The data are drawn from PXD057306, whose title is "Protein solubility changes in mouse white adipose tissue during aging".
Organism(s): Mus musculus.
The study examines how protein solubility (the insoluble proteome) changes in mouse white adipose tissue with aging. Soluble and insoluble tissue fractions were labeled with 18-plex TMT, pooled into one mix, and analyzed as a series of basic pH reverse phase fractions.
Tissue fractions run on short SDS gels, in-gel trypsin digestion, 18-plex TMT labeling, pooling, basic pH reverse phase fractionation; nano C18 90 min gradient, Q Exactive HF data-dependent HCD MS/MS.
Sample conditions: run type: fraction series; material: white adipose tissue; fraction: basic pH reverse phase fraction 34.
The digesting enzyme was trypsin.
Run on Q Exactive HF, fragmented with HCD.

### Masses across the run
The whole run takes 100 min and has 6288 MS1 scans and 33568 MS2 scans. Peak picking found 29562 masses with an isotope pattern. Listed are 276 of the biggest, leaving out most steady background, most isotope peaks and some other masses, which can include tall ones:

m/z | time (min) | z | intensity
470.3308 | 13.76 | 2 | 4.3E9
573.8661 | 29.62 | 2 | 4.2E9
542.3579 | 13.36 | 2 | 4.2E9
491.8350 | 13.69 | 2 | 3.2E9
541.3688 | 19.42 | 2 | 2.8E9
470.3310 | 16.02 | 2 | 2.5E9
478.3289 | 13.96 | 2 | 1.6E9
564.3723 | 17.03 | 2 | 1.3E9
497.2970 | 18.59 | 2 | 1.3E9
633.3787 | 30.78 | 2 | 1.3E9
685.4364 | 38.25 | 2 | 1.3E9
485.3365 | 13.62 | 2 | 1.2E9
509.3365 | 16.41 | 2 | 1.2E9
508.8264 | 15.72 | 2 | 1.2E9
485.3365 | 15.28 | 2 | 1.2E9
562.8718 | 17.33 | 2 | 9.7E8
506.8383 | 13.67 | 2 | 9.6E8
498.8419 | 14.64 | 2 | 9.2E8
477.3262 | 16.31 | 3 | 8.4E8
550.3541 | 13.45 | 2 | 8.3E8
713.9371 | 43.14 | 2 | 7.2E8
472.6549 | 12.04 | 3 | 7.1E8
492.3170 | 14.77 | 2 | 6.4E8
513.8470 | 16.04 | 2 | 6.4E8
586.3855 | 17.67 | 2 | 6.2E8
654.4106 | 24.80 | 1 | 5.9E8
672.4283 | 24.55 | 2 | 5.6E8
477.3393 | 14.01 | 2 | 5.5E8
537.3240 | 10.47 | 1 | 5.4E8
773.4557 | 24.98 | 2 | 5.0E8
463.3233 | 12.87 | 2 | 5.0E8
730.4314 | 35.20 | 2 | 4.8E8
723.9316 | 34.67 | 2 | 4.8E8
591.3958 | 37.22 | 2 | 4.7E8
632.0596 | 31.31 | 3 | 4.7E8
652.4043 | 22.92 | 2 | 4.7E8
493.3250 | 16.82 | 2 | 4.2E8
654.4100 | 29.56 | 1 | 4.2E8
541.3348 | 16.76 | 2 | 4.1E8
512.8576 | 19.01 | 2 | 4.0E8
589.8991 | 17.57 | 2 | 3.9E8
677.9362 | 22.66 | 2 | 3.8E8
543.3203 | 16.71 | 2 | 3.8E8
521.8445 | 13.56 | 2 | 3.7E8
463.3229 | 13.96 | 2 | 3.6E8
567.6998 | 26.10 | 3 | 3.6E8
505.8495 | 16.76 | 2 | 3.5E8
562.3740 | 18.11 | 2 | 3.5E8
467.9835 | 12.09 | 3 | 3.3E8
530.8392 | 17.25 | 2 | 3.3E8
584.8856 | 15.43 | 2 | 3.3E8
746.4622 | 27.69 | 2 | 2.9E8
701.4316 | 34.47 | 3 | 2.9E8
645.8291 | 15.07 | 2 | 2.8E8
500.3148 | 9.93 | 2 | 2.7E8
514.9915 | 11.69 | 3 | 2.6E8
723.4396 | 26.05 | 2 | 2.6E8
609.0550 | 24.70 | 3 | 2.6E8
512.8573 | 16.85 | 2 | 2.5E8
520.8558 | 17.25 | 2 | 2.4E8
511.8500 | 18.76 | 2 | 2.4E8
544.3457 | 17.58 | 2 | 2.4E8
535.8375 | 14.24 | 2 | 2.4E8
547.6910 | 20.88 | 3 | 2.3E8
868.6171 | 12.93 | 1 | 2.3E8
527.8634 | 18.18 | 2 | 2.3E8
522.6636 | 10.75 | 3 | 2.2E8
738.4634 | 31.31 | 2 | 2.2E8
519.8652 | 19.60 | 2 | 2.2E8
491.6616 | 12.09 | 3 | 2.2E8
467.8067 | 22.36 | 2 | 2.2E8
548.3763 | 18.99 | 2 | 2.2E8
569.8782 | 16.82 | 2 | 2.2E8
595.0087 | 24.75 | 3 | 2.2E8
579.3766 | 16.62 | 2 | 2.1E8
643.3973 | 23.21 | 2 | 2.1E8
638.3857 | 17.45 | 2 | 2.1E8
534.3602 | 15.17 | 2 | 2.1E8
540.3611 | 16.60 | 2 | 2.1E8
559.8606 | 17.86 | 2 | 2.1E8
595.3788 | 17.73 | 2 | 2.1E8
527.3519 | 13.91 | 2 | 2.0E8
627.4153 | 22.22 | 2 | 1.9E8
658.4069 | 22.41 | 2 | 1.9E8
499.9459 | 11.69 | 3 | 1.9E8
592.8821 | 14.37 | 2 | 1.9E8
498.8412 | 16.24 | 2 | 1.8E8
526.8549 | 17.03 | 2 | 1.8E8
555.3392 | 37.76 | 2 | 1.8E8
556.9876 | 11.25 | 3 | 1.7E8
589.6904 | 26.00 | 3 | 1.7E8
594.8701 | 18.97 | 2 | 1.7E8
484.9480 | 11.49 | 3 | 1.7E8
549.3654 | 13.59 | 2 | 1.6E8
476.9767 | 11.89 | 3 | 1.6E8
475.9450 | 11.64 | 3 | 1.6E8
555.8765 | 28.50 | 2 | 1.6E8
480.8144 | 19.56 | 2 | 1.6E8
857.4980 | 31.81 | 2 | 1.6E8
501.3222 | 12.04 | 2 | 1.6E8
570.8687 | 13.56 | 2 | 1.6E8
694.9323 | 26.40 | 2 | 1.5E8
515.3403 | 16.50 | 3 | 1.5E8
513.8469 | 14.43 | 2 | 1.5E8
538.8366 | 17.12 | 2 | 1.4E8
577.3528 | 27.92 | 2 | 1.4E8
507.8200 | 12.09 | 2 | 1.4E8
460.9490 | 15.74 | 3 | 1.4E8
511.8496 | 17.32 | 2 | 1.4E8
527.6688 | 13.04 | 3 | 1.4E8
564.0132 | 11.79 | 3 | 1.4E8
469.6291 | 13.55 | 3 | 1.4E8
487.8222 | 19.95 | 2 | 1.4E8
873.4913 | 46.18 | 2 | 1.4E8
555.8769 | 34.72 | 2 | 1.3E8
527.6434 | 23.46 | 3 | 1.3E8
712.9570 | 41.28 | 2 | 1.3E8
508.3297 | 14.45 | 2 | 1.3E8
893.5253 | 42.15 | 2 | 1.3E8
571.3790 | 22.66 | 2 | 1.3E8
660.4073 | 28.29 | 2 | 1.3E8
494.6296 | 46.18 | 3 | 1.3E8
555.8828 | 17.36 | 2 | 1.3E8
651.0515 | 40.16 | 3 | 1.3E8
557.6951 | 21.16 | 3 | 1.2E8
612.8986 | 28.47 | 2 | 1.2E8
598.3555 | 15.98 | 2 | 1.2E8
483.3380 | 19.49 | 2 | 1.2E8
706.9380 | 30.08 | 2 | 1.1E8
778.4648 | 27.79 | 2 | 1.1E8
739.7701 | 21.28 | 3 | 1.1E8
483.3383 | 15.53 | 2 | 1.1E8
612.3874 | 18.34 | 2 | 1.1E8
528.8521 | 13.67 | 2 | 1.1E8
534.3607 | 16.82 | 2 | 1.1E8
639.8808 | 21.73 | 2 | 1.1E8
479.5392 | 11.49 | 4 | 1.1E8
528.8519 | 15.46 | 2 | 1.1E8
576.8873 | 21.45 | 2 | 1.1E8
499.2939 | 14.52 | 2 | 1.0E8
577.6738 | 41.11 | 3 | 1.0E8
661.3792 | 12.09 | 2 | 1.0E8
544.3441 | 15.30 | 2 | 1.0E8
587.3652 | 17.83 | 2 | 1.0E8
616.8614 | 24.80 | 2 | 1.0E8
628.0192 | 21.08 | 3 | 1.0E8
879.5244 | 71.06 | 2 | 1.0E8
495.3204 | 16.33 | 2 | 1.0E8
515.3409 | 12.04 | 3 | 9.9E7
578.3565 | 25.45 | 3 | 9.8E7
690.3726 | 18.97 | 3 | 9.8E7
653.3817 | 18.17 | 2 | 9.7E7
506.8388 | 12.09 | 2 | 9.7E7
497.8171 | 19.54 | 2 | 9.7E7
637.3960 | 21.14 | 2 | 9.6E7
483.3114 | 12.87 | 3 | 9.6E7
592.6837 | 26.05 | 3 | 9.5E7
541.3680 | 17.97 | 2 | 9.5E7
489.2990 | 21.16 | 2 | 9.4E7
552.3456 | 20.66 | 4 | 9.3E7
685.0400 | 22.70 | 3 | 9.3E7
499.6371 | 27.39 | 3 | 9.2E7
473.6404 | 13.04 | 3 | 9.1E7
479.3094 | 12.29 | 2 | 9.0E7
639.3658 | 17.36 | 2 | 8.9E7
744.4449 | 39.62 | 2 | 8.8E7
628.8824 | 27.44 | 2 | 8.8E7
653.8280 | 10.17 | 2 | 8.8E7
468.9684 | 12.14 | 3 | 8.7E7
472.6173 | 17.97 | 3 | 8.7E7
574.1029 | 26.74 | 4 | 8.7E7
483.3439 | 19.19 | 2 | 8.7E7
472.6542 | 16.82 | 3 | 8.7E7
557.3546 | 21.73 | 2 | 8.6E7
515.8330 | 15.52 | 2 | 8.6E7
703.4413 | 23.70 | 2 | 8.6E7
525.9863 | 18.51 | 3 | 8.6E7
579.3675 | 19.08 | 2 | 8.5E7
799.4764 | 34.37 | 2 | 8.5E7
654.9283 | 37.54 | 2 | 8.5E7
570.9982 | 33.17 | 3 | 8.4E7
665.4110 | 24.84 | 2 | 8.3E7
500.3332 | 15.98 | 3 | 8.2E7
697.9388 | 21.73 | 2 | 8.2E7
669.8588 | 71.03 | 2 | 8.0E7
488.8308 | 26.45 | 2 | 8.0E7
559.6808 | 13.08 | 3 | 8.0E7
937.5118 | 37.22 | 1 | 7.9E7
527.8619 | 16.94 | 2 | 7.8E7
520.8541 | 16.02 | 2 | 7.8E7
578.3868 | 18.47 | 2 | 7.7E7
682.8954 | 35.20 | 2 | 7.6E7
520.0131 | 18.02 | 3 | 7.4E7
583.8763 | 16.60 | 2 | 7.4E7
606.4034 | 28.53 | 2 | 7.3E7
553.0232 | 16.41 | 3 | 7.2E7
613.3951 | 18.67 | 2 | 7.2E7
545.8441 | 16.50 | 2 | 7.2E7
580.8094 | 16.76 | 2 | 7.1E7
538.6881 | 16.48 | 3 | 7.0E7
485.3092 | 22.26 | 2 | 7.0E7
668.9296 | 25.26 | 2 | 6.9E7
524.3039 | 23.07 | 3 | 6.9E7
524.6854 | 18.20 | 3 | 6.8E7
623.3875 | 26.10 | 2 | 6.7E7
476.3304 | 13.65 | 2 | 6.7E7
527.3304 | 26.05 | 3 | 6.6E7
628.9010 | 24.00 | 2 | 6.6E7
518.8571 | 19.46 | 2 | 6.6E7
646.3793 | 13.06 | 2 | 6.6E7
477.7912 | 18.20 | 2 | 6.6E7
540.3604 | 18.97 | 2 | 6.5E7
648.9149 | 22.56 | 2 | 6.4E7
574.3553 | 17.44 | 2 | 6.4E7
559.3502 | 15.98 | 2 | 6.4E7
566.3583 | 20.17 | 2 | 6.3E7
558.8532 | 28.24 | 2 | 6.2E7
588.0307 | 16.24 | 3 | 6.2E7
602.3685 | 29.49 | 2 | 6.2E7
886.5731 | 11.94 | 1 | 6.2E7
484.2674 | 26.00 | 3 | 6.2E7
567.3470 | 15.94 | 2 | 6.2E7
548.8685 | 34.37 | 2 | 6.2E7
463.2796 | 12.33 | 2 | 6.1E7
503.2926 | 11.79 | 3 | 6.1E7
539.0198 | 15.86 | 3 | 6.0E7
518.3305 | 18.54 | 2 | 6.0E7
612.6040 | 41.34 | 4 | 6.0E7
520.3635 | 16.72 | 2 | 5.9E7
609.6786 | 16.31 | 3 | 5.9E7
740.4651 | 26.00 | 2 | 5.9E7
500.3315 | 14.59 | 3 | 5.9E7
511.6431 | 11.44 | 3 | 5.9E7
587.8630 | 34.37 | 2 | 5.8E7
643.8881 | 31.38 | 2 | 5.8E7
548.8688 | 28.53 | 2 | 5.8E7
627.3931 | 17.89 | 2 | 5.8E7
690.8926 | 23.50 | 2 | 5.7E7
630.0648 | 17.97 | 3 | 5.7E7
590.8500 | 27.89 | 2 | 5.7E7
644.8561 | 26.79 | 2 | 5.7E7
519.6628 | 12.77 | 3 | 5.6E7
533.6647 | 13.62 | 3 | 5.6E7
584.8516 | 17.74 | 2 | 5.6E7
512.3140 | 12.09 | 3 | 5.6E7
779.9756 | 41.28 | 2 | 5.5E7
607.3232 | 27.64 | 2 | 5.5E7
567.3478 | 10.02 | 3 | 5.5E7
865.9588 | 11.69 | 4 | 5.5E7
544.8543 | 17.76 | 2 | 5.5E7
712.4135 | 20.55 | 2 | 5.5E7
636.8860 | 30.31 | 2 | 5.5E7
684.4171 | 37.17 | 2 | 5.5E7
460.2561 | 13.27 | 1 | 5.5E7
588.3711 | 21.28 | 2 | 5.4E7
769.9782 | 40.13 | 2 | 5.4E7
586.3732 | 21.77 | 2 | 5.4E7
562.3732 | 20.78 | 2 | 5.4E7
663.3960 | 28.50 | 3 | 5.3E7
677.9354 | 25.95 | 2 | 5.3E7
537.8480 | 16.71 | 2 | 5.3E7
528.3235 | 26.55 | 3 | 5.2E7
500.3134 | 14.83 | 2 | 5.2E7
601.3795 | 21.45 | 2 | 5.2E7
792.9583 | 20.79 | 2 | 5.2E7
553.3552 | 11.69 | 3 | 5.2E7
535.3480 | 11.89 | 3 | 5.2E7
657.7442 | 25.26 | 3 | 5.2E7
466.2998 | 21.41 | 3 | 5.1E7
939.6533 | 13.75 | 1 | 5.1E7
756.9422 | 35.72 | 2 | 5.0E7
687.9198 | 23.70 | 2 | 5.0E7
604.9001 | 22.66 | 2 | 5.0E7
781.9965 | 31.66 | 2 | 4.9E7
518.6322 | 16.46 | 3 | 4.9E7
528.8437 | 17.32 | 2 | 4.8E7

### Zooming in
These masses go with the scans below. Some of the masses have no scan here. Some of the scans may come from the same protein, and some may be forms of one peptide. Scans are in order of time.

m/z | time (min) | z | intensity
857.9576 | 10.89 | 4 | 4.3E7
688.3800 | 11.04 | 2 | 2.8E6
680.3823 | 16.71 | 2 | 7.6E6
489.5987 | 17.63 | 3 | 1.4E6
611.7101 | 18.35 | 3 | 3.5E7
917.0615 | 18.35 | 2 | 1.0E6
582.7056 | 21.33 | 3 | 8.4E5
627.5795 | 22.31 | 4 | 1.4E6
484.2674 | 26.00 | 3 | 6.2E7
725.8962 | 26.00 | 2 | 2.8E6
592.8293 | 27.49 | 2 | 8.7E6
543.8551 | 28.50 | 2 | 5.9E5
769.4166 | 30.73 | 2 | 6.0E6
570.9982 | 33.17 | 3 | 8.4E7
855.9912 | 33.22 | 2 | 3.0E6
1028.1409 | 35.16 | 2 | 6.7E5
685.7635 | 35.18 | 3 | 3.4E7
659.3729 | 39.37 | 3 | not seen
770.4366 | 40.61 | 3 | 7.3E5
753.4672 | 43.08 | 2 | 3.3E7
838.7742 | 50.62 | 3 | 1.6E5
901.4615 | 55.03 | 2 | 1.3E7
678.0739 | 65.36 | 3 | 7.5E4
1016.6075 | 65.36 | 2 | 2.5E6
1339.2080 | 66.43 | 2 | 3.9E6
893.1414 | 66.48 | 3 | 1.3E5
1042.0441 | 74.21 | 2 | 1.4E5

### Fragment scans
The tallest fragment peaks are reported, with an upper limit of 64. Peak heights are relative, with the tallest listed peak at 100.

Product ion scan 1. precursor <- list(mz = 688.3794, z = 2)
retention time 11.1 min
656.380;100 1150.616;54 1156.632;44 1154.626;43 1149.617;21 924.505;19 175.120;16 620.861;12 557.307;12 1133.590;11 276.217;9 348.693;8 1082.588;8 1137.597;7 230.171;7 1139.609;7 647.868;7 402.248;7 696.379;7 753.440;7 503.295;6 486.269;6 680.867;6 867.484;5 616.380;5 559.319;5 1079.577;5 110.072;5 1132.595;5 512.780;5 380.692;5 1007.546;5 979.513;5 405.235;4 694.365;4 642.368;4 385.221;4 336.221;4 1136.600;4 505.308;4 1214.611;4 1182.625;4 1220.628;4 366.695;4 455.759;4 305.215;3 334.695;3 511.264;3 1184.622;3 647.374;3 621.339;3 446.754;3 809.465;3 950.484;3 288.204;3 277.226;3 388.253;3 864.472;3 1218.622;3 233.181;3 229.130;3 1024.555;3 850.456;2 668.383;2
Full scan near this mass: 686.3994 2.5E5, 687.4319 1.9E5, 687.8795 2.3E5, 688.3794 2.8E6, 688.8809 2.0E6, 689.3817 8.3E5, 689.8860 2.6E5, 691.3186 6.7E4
Proposed peptide: (tmtpro)-M(ox)GNHLTNLR [99%]
Protein: Ferritin light chain 1 (Ftl1, P29391)
Peak identities: immonium H (110.072); y_1 (175.120); y_2 (288.204); tag ion (305.215); b_4++ (380.692); y_3-NH3 (385.221); y_3 (402.248); y_4-NH3 (486.269); y_4 (503.295); b_3-CH4SO (559.319); y_5 (616.380); p-CH4SO++ (656.380); b_4-CH4SO (696.379); y_6 (753.440); b_5-CH4SO (809.465); y_7-NH3 (850.456); y_7 (867.484); y_8 (924.505); b_7-CH4SO (1024.555)

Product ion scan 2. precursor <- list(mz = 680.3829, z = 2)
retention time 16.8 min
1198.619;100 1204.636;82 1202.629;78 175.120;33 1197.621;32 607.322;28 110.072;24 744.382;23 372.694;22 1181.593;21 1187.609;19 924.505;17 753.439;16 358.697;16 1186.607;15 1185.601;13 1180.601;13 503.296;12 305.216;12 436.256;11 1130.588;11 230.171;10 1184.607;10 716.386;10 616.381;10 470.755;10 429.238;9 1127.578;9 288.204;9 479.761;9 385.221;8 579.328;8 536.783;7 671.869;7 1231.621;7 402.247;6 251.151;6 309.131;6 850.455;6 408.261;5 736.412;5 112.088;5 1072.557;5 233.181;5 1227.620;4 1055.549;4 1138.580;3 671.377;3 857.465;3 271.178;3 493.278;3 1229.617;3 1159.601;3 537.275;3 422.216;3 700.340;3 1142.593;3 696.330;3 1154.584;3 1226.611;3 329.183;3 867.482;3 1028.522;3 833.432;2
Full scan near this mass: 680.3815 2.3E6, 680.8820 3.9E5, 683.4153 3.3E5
Against scan 1, this peptide measures about 15.99 Da lighter. Shared peaks include that scan's y_1, y_2, y_3, y_4, y_5, y_6, y_7 and y_8. Moved by the same mass, divided by the ion's charge: that scan's b_4++ to 372.694.
Proposed peptide: (tmtpro)-MGNHLTNLR [99%]
Protein: Ferritin light chain 1 (Ftl1, P29391)
Peak identities: immonium H (110.072); immonium R-NH3 (112.088); y_1 (175.120); y_2-NH3 (271.178); y_2 (288.204); tag ion (305.216); GNH internal (309.131); LTN internal (329.183); b_4++ (372.694); y_3-NH3 (385.221); y_3 (402.247); a_1 (408.261); GNHL internal (422.216); b_5++ (429.238); b_1 (436.256); b_6-H2O++ (470.755); b_6++ (479.761); b_2 (493.278); y_4 (503.296); b_7++ (536.783); a_3 (579.328); b_3 (607.322); y_5 (616.381); p-H2O++ (671.377); p-NH3++ (671.869); a_4 (716.386); y_6-NH3 (736.412); b_4 (744.382); y_6 (753.439); y_7-NH3 (850.455); b_5 (857.465); y_7 (867.482); y_8 (924.505); b_7 (1072.557)

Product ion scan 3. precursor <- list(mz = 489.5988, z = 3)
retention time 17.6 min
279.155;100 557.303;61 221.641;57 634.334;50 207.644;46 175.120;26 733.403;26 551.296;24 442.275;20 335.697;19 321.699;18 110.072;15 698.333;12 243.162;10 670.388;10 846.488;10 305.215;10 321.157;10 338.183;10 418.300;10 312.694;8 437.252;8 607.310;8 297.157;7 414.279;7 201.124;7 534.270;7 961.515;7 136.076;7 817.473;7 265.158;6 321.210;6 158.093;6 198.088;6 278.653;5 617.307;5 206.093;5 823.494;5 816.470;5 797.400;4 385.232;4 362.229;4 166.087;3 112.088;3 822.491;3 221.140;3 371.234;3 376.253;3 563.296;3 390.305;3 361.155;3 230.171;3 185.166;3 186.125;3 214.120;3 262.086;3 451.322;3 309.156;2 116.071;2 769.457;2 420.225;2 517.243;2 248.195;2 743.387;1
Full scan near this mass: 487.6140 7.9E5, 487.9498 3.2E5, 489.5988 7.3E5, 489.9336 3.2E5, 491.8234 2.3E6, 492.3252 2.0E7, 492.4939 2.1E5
Proposed peptide: (tmtpro)-HDLVM(ox)NVYR [99%]
Protein: Fatty acid synthase (Fasn, P19096)
Peak identities: immonium H (110.072); immonium R-NH3 (112.088); immonium Y (136.076); y_1-NH3 (158.093); y_1 (175.120); NV-CO internal (186.125); NV internal (214.120); b_1++ (221.641); M(ox)N internal (262.086); b_2++ (279.155); tag ion (305.215); y_2-NH3 (321.157); b_3++ (335.697); y_2 (338.183); VM(ox)N internal (361.155); b_4++ (385.232); a_1 (414.279); y_3-NH3 (420.225); y_3 (437.252); b_1 (442.275); y_4-NH3 (534.270); y_4 (551.296); b_2 (557.303); y_5-CH4SO (634.334); b_3 (670.388); y_5 (698.333); y_6-CH4SO (733.403); b_4 (769.457); y_6 (797.400); y_7-CH4SO (846.488); y_8-CH4SO (961.515)

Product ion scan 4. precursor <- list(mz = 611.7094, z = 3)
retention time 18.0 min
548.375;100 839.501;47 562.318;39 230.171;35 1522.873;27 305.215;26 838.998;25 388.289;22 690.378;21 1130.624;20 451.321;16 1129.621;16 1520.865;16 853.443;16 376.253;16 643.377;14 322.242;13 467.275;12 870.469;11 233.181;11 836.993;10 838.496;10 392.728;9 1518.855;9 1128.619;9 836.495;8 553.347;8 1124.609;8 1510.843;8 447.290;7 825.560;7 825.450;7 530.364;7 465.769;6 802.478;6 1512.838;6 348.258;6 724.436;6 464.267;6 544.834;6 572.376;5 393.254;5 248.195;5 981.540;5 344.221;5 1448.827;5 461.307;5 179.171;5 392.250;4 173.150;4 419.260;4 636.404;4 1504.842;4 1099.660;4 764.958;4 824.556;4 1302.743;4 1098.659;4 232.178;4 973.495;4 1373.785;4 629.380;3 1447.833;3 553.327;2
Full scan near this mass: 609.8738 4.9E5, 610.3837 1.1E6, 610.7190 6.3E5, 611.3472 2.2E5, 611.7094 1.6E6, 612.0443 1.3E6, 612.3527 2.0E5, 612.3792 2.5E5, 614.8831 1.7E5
Proposed peptide: (tmtpro)-AADQYK(tmtpro)PK(tmtpro) [99%]
Protein: Fatty acid synthase (Fasn, P19096)
Peak identities: tag ion (305.215); a_1 (348.258); b_1 (376.253); b_2 (447.290); y_1 (451.321); y_2-H2O (530.364); y_2 (548.375); b_3 (562.318); y_4++ (572.376); y_5++ (636.404); b_6++ (643.377); b_4 (690.378); QYK(tmtpro) internal (724.436); a_5 (825.450); b_5 (853.443)

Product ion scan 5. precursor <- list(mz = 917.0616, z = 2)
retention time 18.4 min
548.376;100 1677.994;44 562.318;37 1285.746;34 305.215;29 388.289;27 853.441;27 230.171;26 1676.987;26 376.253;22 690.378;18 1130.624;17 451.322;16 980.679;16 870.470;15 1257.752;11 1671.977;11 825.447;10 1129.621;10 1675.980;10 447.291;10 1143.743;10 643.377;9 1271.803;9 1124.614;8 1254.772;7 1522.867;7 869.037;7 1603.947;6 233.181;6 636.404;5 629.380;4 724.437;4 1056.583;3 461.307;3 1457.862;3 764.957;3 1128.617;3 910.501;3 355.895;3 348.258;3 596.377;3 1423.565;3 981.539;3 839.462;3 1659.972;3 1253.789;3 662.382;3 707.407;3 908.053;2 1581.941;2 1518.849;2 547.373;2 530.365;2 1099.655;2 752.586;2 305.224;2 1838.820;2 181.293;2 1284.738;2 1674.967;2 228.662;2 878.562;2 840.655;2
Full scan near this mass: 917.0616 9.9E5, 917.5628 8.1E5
Same neutral mass as scan 4, at another charge and at about the same time. The peaks in common include that scan's b_2, b_3, b_4, b_5, b_6++, y_1, y_2 and y_5++.
Proposed peptide: (tmtpro)-AADQYK(tmtpro)PK(tmtpro) [99%]
Protein: Fatty acid synthase (Fasn, P19096)
Peak identities: tag ion (305.215); a_1 (348.258); b_1 (376.253); b_2 (447.291); y_1 (451.322); y_2-H2O (530.365); y_2 (548.376); b_3 (562.318); YK(tmtpro) internal (596.377); y_5++ (636.404); b_6++ (643.377); a_4 (662.382); b_4 (690.378); QYK(tmtpro) internal (724.437); a_5 (825.447); DQYK(tmtpro) internal (839.462); b_5 (853.441); p-H2O++ (908.053); y_3 (980.679); y_4 (1143.743); y_5-NH3 (1254.772); a_6 (1257.752); y_5 (1271.803); b_6 (1285.746); y_7 (1457.862)

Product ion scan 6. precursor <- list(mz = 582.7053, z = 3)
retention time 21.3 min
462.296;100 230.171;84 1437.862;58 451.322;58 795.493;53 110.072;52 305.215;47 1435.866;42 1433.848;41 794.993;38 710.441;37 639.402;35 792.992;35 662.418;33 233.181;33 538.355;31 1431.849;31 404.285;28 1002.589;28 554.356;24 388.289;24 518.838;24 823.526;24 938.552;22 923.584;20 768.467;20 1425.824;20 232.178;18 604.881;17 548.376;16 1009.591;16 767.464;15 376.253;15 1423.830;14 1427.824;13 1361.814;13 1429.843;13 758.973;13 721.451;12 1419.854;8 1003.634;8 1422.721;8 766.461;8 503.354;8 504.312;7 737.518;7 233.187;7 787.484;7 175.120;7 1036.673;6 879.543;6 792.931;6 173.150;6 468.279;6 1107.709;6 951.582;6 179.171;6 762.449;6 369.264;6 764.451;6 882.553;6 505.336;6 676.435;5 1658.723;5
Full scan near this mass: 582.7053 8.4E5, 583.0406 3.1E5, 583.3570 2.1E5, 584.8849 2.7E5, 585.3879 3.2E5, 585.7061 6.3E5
Proposed peptide: (tmtpro)-K(tmtpro)ADIATSK(tmtpro) [99%]
Protein: Wings apart-like protein homolog (Wapl, Q65Z40)
Peak identities: tag ion (305.215); b_1++ (369.264); y_1 (451.322); b_3++ (462.296); b_4++ (518.838); y_2 (538.355); b_5++ (554.356); b_6++ (604.881); y_3 (639.402); y_4 (710.441); b_1 (737.518); y_5 (823.526); b_3 (923.584); y_6 (938.552); y_7 (1009.591); b_4 (1036.673); b_5 (1107.709)

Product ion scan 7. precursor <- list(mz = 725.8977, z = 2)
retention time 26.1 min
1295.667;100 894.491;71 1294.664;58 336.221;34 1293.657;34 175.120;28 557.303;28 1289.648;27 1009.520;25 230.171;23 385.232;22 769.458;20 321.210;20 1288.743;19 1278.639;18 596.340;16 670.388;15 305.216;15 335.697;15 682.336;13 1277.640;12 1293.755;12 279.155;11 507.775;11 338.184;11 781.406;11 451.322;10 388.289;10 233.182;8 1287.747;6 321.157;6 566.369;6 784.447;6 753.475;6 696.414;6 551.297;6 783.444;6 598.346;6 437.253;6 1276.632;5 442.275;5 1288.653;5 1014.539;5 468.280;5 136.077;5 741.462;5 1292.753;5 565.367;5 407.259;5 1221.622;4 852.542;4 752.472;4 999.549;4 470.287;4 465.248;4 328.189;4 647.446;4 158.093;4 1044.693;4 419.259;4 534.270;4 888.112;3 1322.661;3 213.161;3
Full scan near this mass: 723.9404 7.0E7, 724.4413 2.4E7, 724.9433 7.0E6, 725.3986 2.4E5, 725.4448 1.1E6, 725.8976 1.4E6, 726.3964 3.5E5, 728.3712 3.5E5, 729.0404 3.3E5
Relative to scan 3, this peptide measures about 15.99 Da lighter. The peaks in common include that scan's b_2, b_3, b_4, b_4++, y_1, y_2, y_3 and y_4. Moved by the same mass: scan 3's y_5 to 682.336, y_6 to 781.406.
Proposed peptide: (tmtpro)-HDLVMNVYR [99%]
Protein: Fatty acid synthase (Fasn, P19096)
Peak identities: immonium Y (136.077); y_1-NH3 (158.093); y_1 (175.120); tag ion (305.216); y_2-NH3 (321.157); DLV internal (328.189); y_2 (338.184); b_4++ (385.232); y_3 (437.253); b_1 (442.275); b_6++ (507.775); y_4-NH3 (534.270); y_4 (551.297); b_2 (557.303); b_3 (670.388); y_5 (682.336); a_4 (741.462); b_4 (769.458); y_6 (781.406); y_7 (894.491); y_8 (1009.520); b_6 (1014.539)

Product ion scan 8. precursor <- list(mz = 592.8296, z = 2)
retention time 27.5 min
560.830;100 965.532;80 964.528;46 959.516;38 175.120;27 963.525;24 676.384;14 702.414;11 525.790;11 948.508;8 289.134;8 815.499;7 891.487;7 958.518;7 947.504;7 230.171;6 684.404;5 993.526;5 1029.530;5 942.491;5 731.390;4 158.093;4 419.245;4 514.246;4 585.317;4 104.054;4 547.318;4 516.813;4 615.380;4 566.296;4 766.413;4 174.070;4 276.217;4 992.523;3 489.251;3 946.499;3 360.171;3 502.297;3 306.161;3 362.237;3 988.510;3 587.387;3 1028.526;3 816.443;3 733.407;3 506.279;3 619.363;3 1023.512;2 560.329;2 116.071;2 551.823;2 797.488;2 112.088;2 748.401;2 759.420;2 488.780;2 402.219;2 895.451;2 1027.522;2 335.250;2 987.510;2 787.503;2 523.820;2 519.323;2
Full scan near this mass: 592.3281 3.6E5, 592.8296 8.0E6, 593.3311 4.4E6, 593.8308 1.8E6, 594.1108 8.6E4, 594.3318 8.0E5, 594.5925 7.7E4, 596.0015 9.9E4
Proposed peptide: (tmtpro)-GM(ox)GLSLMR [99%]
Protein: Fatty acid synthase (Fasn, P19096)
Peak identities: immonium M (104.054); immonium R-NH3 (112.088); y_1-NH3 (158.093); y_1 (175.120); y_2-NH3 (289.134); y_2 (306.161); b_1 (362.237); y_3-NH3 (402.219); y_3 (419.245); y_4-NH3 (489.251); b_3-CH4SO (502.297); y_4 (506.279); p-CH4SO++ (560.830); b_3 (566.296); b_4-CH4SO (615.380); y_5 (619.363); y_6 (676.384); b_5-CH4SO (702.414); b_5-H2O (748.401); y_7-CH4SO (759.420); b_5 (766.413); b_6-CH4SO (815.499); b_7-H2O (992.523)

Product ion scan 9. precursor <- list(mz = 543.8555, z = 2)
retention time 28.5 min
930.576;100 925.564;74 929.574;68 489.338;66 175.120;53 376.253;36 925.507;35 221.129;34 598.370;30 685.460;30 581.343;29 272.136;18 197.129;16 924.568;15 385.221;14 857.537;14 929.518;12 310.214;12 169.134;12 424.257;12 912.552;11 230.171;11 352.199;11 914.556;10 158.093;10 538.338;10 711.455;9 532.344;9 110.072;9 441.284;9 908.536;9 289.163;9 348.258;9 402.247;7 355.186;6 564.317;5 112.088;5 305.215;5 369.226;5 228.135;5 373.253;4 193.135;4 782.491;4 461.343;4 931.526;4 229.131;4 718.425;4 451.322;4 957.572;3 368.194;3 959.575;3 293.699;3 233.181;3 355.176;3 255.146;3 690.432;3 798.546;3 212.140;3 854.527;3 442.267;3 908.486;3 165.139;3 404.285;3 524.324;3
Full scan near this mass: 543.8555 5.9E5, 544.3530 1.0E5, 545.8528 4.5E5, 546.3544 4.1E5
Proposed peptide: (tmtpro)-AIPVINR [98%]
Protein: Aminopeptidase (Lvrn, E9QJR0)
Peak identities: immonium R-NH3 (112.088); y_1-NH3 (158.093); y_1 (175.120); y_2-NH3 (272.136); y_2 (289.163); tag ion (305.215); IPV internal (310.214); a_1 (348.258); b_1 (376.253); y_3-NH3 (385.221); y_3 (402.247); PVIN internal (424.257); a_2 (461.343); b_2 (489.338); y_5-NH3 (581.343); y_5 (598.370); b_4 (685.460); y_6 (711.455); b_5 (798.546)

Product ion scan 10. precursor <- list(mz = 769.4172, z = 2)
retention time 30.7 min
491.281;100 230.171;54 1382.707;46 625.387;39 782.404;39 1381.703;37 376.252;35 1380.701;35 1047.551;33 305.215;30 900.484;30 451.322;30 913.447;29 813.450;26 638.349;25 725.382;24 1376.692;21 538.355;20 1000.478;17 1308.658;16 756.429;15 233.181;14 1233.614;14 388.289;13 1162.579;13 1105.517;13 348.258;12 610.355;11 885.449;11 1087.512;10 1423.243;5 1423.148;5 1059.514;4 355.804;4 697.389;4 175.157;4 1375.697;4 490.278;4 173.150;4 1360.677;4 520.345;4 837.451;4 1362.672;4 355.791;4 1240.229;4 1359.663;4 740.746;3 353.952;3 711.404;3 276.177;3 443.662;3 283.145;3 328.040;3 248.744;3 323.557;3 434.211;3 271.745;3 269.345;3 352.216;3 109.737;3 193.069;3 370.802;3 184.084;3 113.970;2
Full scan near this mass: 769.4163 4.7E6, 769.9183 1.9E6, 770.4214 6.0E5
Proposed peptide: (tmtpro)-ADFSGMSSK(tmtpro) [99%]
Protein: Serpin B6 (Serpinb6, Q60854)
Peak identities: tag ion (305.215); a_1 (348.258); b_1 (376.252); y_1 (451.322); b_2 (491.281); y_2-H2O (520.345); y_2 (538.355); a_3 (610.355); y_3 (625.387); b_3 (638.349); a_4 (697.389); b_4 (725.382); y_4 (756.429); b_5 (782.404); y_5 (813.450); a_6 (885.449); y_6 (900.484); b_6 (913.447); b_7 (1000.478); y_7 (1047.551); a_8 (1059.514); b_8 (1087.512); y_8 (1162.579)

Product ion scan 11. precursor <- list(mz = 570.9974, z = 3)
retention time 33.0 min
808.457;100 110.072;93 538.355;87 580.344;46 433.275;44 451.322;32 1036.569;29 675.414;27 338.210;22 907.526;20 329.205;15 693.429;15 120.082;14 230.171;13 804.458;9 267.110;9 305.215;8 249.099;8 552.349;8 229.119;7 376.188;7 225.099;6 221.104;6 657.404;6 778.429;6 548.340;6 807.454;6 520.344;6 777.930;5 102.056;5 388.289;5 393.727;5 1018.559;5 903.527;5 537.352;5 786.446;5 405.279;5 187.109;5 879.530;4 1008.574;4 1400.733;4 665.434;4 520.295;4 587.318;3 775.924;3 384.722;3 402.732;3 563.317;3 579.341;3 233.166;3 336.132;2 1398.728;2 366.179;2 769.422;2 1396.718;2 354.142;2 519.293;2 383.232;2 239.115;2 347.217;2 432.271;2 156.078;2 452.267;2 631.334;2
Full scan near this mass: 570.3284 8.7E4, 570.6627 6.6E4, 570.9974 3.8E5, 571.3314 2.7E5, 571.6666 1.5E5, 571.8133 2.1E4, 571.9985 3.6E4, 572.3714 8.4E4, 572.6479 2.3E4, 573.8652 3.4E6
Proposed peptide: (tmtpro)-QFLDVEHSK(tmtpro) [99%]
Protein: Fatty acid synthase (Fasn, P19096)
Peak identities: immonium E (102.056); immonium H (110.072); immonium F (120.082); HS internal (225.099); LD internal (229.119); EH-CO internal (239.115); EH-H2O internal (249.099); EH internal (267.110); tag ion (305.215); y_3-H2O++ (329.205); EHS-H2O internal (336.132); y_3++ (338.210); EHS internal (354.142); VEH internal (366.179); FLD internal (376.188); y_4-H2O++ (393.727); y_4++ (402.732); a_1 (405.279); b_1 (433.275); y_1 (451.322); y_5++ (452.267); y_2-H2O (520.344); y_2 (538.355); a_2 (552.349); b_2-NH3 (563.317); b_2 (580.344); b_7++ (587.318); y_3-H2O (657.404); a_3 (665.434); y_3 (675.414); b_3 (693.429); y_4-H2O (786.446); y_4 (804.458); b_4 (808.457); a_5 (879.530); y_5 (903.527); b_5 (907.526); a_6 (1008.574); y_6 (1018.559); b_6 (1036.569)

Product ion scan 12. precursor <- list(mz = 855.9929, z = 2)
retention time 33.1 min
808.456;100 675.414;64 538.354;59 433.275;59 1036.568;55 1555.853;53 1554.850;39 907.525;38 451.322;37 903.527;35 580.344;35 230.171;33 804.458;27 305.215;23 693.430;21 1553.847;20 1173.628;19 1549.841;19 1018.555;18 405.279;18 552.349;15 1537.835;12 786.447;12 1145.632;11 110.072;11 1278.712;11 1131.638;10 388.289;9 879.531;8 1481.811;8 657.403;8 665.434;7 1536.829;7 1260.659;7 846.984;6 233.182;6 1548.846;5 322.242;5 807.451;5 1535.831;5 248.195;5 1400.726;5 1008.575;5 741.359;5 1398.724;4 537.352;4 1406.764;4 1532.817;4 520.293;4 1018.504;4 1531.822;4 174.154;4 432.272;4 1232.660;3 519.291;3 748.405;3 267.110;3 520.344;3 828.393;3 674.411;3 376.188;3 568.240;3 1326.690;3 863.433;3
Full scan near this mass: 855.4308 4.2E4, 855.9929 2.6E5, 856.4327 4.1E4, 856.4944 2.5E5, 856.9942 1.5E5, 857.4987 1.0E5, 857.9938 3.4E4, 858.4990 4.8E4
The same neutral mass as scan 11, in a different charge state and at about the same time. Shared peaks include scan 11's b_5, b_6, y_1, y_2, y_3, y_4, y_5 and y_6.
Proposed peptide: (tmtpro)-QFLDVEHSK(tmtpro) [99%]
Protein: Fatty acid synthase (Fasn, P19096)
Peak identities: immonium H (110.072); EH internal (267.110); tag ion (305.215); FLD internal (376.188); a_1 (405.279); b_1 (433.275); y_1 (451.322); y_2-H2O (520.344); y_2 (538.354); a_2 (552.349); b_2 (580.344); y_3-H2O (657.403); a_3 (665.434); y_3 (675.414); b_3 (693.430); y_4-H2O (786.447); y_4 (804.458); b_4 (808.456); p-H2O++ (846.984); a_5 (879.531); y_5 (903.527); b_5 (907.525); a_6 (1008.575); y_6 (1018.555); b_6 (1036.568); y_7 (1131.638); a_7 (1145.632); b_7 (1173.628); a_8 (1232.660); b_8 (1260.659); y_8 (1278.712)

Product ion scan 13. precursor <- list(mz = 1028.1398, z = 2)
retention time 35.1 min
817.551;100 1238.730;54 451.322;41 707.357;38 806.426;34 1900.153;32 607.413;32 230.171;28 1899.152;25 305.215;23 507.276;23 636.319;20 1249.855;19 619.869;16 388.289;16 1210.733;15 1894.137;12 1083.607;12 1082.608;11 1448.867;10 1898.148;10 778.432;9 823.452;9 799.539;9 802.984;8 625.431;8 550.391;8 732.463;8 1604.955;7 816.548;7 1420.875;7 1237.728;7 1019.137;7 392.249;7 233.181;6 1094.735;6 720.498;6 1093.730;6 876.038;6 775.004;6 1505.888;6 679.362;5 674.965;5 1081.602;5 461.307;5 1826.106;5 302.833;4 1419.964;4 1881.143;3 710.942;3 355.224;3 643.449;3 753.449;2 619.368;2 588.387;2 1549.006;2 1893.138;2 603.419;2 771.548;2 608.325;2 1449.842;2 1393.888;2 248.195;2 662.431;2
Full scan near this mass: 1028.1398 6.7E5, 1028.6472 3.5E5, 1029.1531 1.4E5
Proposed peptide: (tmtpro)-SDEAVK(tmtpro)PLGVK(tmtpro) [99%]
Protein: Fatty acid synthase (Fasn, P19096)
Peak identities: tag ion (305.215); b_1 (392.249); y_1 (451.322); b_2 (507.276); y_2 (550.391); AVK(tmtpro) internal (603.419); y_3 (607.413); a_3 (608.325); b_6++ (619.869); y_6++ (625.431); b_3 (636.319); K(tmtpro)PL internal (643.449); y_7++ (674.965); a_4 (679.362); b_4 (707.357); y_4 (720.498); EAVK(tmtpro) internal (732.463); b_9++ (753.449); y_9++ (775.004); a_5 (778.432); b_10++ (802.984); b_5 (806.426); y_5 (817.551); p-H2O++ (1019.137); a_6 (1210.733); b_6 (1238.730); y_6 (1249.855); y_8 (1419.964); a_8 (1420.875); b_8 (1448.867); b_9 (1505.888); y_9 (1549.006); b_10 (1604.955)

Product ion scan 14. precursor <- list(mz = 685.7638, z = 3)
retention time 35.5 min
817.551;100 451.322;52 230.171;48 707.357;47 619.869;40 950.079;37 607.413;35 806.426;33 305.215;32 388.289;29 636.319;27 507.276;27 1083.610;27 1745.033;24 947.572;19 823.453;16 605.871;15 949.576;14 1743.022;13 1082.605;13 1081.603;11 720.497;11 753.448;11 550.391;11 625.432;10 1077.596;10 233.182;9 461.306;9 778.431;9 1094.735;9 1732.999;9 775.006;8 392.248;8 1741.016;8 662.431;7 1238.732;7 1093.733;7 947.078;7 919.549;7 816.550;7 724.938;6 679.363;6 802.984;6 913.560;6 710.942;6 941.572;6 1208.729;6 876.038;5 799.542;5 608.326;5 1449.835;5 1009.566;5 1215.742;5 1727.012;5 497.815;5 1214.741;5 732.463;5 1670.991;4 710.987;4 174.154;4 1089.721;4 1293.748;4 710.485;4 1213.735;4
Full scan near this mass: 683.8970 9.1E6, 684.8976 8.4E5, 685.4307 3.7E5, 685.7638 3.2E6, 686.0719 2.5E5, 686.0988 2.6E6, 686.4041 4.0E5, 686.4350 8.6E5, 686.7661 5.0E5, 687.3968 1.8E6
The same neutral mass as scan 13, in a different charge state and at about the same time. Recurring here: scan 13's b_10++, y_1, y_2, y_3, y_4, y_5, y_6++ and y_9++.
Proposed peptide: (tmtpro)-SDEAVK(tmtpro)PLGVK(tmtpro) [99%]
Protein: Fatty acid synthase (Fasn, P19096)
Peak identities: tag ion (305.215); b_1 (392.248); y_1 (451.322); b_2 (507.276); y_2 (550.391); y_3 (607.413); a_3 (608.326); b_6++ (619.869); y_6++ (625.432); b_3 (636.319); a_4 (679.363); b_4 (707.357); y_8++ (710.485); y_8++ iso1 (710.987); y_4 (720.497); b_8++ (724.938); EAVK(tmtpro) internal (732.463); b_9++ (753.448); y_9++ (775.006); a_5 (778.431); b_10++ (802.984); b_5 (806.426); y_5 (817.551); b_6 (1238.732)

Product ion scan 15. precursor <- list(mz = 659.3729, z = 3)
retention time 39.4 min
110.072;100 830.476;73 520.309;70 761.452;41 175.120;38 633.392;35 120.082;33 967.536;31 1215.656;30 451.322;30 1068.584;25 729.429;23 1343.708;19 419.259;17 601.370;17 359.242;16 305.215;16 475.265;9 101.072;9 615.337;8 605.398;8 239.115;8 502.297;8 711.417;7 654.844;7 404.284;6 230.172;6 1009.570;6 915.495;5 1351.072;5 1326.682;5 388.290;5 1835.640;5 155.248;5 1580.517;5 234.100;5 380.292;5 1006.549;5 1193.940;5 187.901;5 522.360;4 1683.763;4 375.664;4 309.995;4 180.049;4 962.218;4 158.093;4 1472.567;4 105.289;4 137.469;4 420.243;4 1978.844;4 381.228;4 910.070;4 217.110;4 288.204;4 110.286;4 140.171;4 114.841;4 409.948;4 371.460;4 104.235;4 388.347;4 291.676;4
Proposed peptide: (tmtpro)-NTIQFTHTQIEAIR [99%]
Protein: RNA helicase aquarius (Aqr, Q8CFQ3)
Peak identities: immonium Q (101.072); immonium H (110.072); immonium F (120.082); y_1-NH3 (158.093); y_1 (175.120); TH internal (239.115); y_2 (288.204); tag ion (305.215); y_3 (359.242); b_1 (419.259); y_8-H2O++ (475.265); b_2-H2O (502.297); b_2 (520.309); y_5 (601.370); a_3 (605.398); b_8-H2O++ (615.337); b_3 (633.392); y_6-H2O (711.417); y_6 (729.429); b_4 (761.452); y_7 (830.476); y_8 (967.536); b_6 (1009.570); y_9 (1068.584); y_10 (1215.656); y_11-NH3 (1326.682); y_11 (1343.708)

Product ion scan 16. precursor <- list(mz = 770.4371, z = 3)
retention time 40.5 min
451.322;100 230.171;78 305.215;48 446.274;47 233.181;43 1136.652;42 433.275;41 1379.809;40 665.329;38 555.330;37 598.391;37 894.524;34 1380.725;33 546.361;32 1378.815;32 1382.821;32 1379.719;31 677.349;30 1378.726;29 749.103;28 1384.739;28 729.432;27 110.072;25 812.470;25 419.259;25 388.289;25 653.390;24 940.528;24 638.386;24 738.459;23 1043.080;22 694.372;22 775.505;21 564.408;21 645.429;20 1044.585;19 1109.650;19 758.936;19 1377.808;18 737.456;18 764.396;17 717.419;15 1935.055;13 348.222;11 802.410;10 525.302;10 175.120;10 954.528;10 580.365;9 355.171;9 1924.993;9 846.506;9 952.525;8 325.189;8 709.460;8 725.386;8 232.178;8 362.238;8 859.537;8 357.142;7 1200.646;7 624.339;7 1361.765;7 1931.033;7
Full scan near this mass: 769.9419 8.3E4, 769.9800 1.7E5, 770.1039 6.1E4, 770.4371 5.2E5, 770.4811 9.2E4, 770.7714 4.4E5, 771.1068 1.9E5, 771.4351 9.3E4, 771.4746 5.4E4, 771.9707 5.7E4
Proposed peptide: (tmtpro)-NEEK(tmtpro)PVQM(ox)MFK(tmtpro) [98%]
Protein: Serpin B6 (Serpinb6, Q60854)
Peak identities: tag ion (305.215); PVQ internal (325.189); b_1 (419.259); y_1 (451.322); b_4++ (555.330); y_2 (598.391); b_6++ (653.390); b_3 (677.349); b_7++ (717.419); y_3 (729.432); p-CH4SO+++ (749.103); y_4-CH4SO (812.470); y_5-CH4SO (940.528); b_4 (1109.650); y_7-CH4SO (1136.652); y_7 (1200.646)

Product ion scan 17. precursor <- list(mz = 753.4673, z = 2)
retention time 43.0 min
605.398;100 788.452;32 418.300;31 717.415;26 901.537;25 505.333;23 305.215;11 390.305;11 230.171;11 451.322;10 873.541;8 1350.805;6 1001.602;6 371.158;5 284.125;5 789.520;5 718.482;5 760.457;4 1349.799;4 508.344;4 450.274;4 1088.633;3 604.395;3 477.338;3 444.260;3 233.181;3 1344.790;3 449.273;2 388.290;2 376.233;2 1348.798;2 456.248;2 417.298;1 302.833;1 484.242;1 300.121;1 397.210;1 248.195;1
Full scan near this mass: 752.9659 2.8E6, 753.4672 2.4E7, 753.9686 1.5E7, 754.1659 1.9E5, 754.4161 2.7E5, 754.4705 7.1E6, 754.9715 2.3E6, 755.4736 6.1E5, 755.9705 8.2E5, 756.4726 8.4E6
Proposed peptide: (tmtpro)-LSPDAIPGK(tmtpro) [99%]
Protein: Fatty acid synthase (Fasn, P19096)
Peak identities: PDA internal (284.125); SPD internal (300.121); tag ion (305.215); SPDA internal (371.158); a_1 (390.305); PDAI internal (397.210); b_1 (418.300); y_6-NH3++ (444.260); y_1 (451.322); a_2 (477.338); b_2 (505.333); y_2 (508.344); y_3 (605.398); b_4 (717.415); y_4 (718.482); a_5 (760.457); b_5 (788.452); y_5 (789.520); a_6 (873.541); b_6 (901.537); y_7 (1001.602); y_8 (1088.633)

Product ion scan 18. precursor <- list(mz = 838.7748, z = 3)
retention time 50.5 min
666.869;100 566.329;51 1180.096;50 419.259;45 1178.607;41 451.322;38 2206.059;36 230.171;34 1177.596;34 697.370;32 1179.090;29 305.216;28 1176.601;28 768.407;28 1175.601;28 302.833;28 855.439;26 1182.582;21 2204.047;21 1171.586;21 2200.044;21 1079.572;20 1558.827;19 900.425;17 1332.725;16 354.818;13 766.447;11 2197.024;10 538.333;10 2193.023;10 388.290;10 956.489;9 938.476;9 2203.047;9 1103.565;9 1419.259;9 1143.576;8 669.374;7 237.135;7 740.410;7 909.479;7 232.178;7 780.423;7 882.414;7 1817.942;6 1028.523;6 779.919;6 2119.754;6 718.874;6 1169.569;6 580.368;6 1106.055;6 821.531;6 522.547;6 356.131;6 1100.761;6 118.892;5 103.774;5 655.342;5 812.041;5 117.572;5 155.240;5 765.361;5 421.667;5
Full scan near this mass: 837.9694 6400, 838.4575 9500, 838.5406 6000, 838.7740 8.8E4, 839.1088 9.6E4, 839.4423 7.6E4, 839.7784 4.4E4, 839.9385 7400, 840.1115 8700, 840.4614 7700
Proposed peptide: (tmtpro)-NFMASTPEPRPSEWEK(tmtpro) [99%]
Protein: Band 4.1-like protein 2 (Epb41l2, O70318)
Peak identities: tag ion (305.216); b_1 (419.259); y_1 (451.322); a_2 (538.333); b_2 (566.329); y_2 (580.368); y_8++ (666.869); a_3 (669.374); b_3 (697.370); a_4 (740.410); y_3 (766.447); b_4 (768.407); y_10++ (779.919); y_10++ iso1 (780.423); b_5 (855.439); y_13++ (909.479); b_6-H2O (938.476); b_6 (956.489); y_6 (1079.572); b_8 (1182.582); y_8 (1332.725); y_10 (1558.827); y_13 (1817.942)

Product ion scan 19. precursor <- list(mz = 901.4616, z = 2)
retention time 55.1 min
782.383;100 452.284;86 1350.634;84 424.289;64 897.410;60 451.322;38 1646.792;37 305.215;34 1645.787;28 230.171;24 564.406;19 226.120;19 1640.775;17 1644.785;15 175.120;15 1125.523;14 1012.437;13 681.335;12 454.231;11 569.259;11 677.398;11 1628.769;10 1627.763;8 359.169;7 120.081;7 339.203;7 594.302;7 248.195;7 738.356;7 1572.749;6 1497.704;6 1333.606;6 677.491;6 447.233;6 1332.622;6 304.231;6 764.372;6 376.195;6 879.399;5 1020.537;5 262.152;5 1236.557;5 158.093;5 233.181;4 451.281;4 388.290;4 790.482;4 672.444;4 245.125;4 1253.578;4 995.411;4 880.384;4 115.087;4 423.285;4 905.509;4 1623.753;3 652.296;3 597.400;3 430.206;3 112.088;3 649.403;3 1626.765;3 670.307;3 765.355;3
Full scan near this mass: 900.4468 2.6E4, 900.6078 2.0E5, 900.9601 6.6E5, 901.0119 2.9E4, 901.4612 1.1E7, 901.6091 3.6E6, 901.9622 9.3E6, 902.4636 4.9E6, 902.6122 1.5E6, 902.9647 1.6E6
Proposed peptide: (tmtpro)-FPQLDDTSFANSR [99%]
Protein: Fatty acid synthase (Fasn, P19096)
Peak identities: immonium R-NH3 (112.088); immonium F (120.081); y_1-NH3 (158.093); y_1 (175.120); PQ internal (226.120); y_2-NH3 (245.125); y_2 (262.152); tag ion (305.215); PQL internal (339.203); y_3-NH3 (359.169); y_3 (376.195); a_1 (424.289); y_4-NH3 (430.206); y_4 (447.233); b_1 (452.284); PQLD internal (454.231); PQLDD internal (569.259); y_5 (594.302); a_3 (649.403); PQLDDT internal (670.307); b_3 (677.398); y_6 (681.335); y_7-H2O (764.372); y_7-NH3 (765.355); y_7 (782.383); b_4 (790.482); y_8-H2O (879.399); y_8-NH3 (880.384); y_8 (897.410); b_5 (905.509); y_9-NH3 (995.411); y_9 (1012.437); b_6 (1020.537); y_10 (1125.523); y_11-NH3 (1236.557); y_11 (1253.578); y_12-H2O (1332.622); y_12-NH3 (1333.606); y_12 (1350.634)

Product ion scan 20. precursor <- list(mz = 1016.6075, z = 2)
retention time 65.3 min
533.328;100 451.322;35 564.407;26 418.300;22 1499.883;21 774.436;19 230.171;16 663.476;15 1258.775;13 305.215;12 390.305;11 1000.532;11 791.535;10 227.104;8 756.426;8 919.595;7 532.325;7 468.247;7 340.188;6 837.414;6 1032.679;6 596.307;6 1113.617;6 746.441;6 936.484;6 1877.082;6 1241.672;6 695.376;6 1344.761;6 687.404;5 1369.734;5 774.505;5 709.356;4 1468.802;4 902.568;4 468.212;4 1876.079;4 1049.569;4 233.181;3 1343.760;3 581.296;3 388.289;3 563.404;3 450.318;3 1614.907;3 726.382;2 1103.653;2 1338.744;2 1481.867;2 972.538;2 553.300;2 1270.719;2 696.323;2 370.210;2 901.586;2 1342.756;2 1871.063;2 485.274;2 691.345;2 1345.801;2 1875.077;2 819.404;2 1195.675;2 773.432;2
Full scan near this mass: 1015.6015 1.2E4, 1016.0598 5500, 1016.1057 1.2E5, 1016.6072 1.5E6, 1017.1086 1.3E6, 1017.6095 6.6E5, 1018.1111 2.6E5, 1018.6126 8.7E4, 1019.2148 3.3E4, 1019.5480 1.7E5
Proposed peptide: (tmtpro)-LDPGSPELQQVLK(tmtpro) [99%]
Protein: Fatty acid synthase (Fasn, P19096)
Peak identities: PE internal (227.104); tag ion (305.215); PEL internal (340.188); LQQ internal (370.210); a_1 (390.305); b_1 (418.300); y_1 (451.322); PGSPE internal (468.212); PELQ internal (468.247); b_2 (533.328); y_2 (564.407); PGSPEL internal (581.296); PELQQ internal (596.307); y_3 (663.476); b_4 (687.404); PELQQV internal (695.376); a_5 (746.441); b_5-H2O (756.426); b_5 (774.436); y_4-NH3 (774.505); y_4 (791.535); y_5-NH3 (902.568); y_5 (919.595); a_7 (972.538); b_7 (1000.532); y_6 (1032.679); b_8 (1113.617); b_9 (1241.672); y_8 (1258.775); y_9 (1345.801); b_10 (1369.734); b_11 (1468.802); y_11-H2O (1481.867); y_11 (1499.883); y_12 (1614.907)

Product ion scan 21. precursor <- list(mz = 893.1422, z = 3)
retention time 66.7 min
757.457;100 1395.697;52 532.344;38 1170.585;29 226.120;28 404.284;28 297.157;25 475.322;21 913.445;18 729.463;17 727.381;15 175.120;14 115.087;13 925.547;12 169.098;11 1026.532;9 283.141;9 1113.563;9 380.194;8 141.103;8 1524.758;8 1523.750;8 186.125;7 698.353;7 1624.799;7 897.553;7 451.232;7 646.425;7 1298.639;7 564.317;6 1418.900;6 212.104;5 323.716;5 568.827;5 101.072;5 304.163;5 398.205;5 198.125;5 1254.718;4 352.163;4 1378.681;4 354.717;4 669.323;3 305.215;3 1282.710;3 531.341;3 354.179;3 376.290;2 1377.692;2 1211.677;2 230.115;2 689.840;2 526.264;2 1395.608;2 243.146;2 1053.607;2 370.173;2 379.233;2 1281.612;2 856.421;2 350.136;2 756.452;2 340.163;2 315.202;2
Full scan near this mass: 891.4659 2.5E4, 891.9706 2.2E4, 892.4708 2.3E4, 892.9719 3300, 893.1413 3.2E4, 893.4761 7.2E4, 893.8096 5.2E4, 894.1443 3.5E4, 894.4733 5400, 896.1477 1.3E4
Proposed peptide: (tmtpro)-VAGPQPAQTGAPQGSLGEYLFER [99%]
Protein: Ferritin light chain 1 (Ftl1, P29391)
Peak identities: immonium Q (101.072); PA-CO internal (141.103); PA internal (169.098); y_1 (175.120); QT-H2O internal (212.104); y_3++ (226.120); QT internal (230.115); GPQ internal (283.141); QPA internal (297.157); y_2 (304.163); tag ion (305.215); GEY internal (350.136); AGPQ internal (354.179); PQGS internal (370.173); a_1 (376.290); GPQP internal (380.194); PAQT internal (398.205); b_1 (404.284); y_3 (451.232); b_2 (475.322); PAQTGA internal (526.264); b_3 (532.344); y_4 (564.317); y_12-NH3++ (689.840); y_12++ (698.353); y_5 (727.381); a_5 (729.463); b_5 (757.457); y_6 (856.421); a_7 (897.553); y_7 (913.445); b_7 (925.547); y_8 (1026.532); b_8 (1053.607); y_9 (1113.563); y_10 (1170.585); b_10 (1211.677); a_11 (1254.718); y_11-NH3 (1281.612); b_11 (1282.710); y_11 (1298.639); y_12-H2O (1377.692); y_12-NH3 (1378.681); y_12 (1395.697); y_14 (1523.750); y_14 iso1 (1524.758); y_15 (1624.799)

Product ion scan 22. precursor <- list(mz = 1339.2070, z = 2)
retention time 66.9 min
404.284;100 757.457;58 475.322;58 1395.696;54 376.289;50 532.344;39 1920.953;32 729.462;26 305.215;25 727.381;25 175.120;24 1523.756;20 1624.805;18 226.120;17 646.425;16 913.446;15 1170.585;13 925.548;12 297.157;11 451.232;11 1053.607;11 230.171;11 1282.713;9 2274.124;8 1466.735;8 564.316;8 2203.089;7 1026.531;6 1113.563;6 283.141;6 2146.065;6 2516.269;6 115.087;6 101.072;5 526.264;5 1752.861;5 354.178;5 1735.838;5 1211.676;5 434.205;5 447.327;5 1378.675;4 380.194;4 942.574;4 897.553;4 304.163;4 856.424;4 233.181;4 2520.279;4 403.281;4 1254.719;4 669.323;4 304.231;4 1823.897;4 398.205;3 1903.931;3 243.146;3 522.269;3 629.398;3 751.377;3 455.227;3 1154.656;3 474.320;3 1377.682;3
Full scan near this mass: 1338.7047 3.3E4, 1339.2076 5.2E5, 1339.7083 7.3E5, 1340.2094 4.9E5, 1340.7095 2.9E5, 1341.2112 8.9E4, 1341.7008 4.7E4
Same neutral mass as scan 21, at another charge and at about the same time. Shared peaks include scan 21's y_6, y_7, y_8, y_9, y_10, y_12, y_14 and y_15.
Proposed peptide: (tmtpro)-VAGPQPAQTGAPQGSLGEYLFER [99%]
Protein: Ferritin light chain 1 (Ftl1, P29391)
Peak identities: immonium Q (101.072); y_1 (175.120); PQ internal (226.120); GPQ internal (283.141); QPA internal (297.157); y_2 (304.163); tag ion (305.215); AGPQ internal (354.178); a_1 (376.289); GPQP internal (380.194); PAQT internal (398.205); b_1 (404.284); y_3-NH3 (434.205); a_2 (447.327); y_3 (451.232); PAQTG internal (455.227); b_2 (475.322); PQPAQ internal (522.269); PAQTGA internal (526.264); b_3 (532.344); y_4 (564.316); b_4 (629.398); y_5 (727.381); a_5 (729.462); b_5 (757.457); y_6 (856.424); a_7 (897.553); y_7 (913.446); b_7 (925.548); y_8 (1026.531); b_8 (1053.607); y_9 (1113.563); b_9 (1154.656); y_10 (1170.585); b_10 (1211.676); a_11 (1254.719); b_11 (1282.713); y_12-H2O (1377.682); y_12-NH3 (1378.675); y_12 (1395.696); y_13 (1466.735); y_14 (1523.756); y_15 (1624.805); y_16-NH3 (1735.838); y_16 (1752.861); y_17 (1823.897); y_18-NH3 (1903.931); y_18 (1920.953); y_20 (2146.065); y_21 (2203.089); y_22 (2274.124)

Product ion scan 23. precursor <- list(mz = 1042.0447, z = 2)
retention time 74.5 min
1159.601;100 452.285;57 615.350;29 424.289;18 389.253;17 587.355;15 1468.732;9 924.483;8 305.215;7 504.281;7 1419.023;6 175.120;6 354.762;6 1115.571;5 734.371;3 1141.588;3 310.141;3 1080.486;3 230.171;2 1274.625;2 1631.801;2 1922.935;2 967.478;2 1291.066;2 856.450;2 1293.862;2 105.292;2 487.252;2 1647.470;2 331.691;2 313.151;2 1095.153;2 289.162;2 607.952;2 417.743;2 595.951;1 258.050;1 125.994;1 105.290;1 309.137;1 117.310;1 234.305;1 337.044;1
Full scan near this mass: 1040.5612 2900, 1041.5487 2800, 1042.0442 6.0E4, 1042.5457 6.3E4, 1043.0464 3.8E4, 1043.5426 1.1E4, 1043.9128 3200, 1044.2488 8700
Proposed peptide: (tmtpro)-FYPPDPSQLTEDITR [99%]
Protein: Band 4.1-like protein 2 (Epb41l2, O70318)
Peak identities: y_1 (175.120); tag ion (305.215); PPD internal (310.141); PSQ internal (313.151); y_3 (389.253); a_1 (424.289); b_1 (452.285); y_4-NH3 (487.252); y_4 (504.281); a_2 (587.355); b_2 (615.350); y_6 (734.371); b_5 (924.483); y_10-H2O (1141.588); y_10 (1159.601); y_11 (1274.625); y_13 (1468.732); y_14 (1631.801)

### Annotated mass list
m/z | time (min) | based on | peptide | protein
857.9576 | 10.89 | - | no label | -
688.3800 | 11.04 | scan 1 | (tmtpro)-M(ox)GNHLTNLR | Ftl1
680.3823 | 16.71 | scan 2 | (tmtpro)-MGNHLTNLR | Ftl1
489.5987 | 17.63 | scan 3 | (tmtpro)-HDLVM(ox)NVYR | Fasn
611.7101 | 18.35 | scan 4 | (tmtpro)-AADQYK(tmtpro)PK(tmtpro) | Fasn
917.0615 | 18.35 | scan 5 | (tmtpro)-AADQYK(tmtpro)PK(tmtpro) | Fasn
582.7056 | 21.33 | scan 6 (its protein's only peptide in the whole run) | (tmtpro)-K(tmtpro)ADIATSK(tmtpro) | Wapl (rests on one peptide)
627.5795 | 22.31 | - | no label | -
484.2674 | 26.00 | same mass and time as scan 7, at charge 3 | (tmtpro)-HDLVMNVYR | Fasn
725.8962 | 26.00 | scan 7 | (tmtpro)-HDLVMNVYR | Fasn
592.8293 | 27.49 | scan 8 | (tmtpro)-GM(ox)GLSLMR | Fasn
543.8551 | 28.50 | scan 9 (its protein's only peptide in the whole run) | (tmtpro)-AIPVINR | Lvrn (rests on one peptide)
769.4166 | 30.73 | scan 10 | (tmtpro)-ADFSGMSSK(tmtpro) | Serpinb6
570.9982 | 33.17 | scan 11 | (tmtpro)-QFLDVEHSK(tmtpro) | Fasn
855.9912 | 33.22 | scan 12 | (tmtpro)-QFLDVEHSK(tmtpro) | Fasn
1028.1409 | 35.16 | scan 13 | (tmtpro)-SDEAVK(tmtpro)PLGVK(tmtpro) | Fasn
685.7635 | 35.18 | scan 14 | (tmtpro)-SDEAVK(tmtpro)PLGVK(tmtpro) | Fasn
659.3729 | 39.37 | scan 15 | (tmtpro)-NTIQFTHTQIEAIR | Aqr
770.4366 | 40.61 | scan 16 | (tmtpro)-NEEK(tmtpro)PVQM(ox)MFK(tmtpro) | Serpinb6
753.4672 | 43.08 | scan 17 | (tmtpro)-LSPDAIPGK(tmtpro) | Fasn
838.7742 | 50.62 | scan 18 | (tmtpro)-NFMASTPEPRPSEWEK(tmtpro) | Epb41l2
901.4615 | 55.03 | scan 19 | (tmtpro)-FPQLDDTSFANSR | Fasn
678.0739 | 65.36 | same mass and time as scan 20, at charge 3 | (tmtpro)-LDPGSPELQQVLK(tmtpro) | Fasn
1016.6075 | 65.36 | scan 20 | (tmtpro)-LDPGSPELQQVLK(tmtpro) | Fasn
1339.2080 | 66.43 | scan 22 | (tmtpro)-VAGPQPAQTGAPQGSLGEYLFER | Ftl1
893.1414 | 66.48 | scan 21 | (tmtpro)-VAGPQPAQTGAPQGSLGEYLFER | Ftl1
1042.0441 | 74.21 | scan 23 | (tmtpro)-FYPPDPSQLTEDITR | Epb41l2

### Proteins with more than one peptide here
- Scans 1, 2, 21 and 22: 2 peptides of Ferritin light chain 1 (Ftl1, P29391). These scans cover residues 145-153 and 155-177 of its 183 residues.
- Scans 3, 4, 5, 7, 8, 11, 12, 13, 14, 17, 19 and 20: 8 peptides of Fatty acid synthase (Fasn, P19096). These scans cover residues 505-512, 523-533, 1479-1500, 1576-1584, 1705-1717, 2367-2375 and 2422-2429 of its 2504 residues.
- Scans 10 and 16: 2 peptides of Serpin B6 (Serpinb6, Q60854). These scans cover residues 194-204 and 301-309 of its 378 residues.
- Scans 18 and 23: 2 peptides of Band 4.1-like protein 2 (Epb41l2, O70318). These scans cover residues 289-303 and 637-652 of its 988 residues.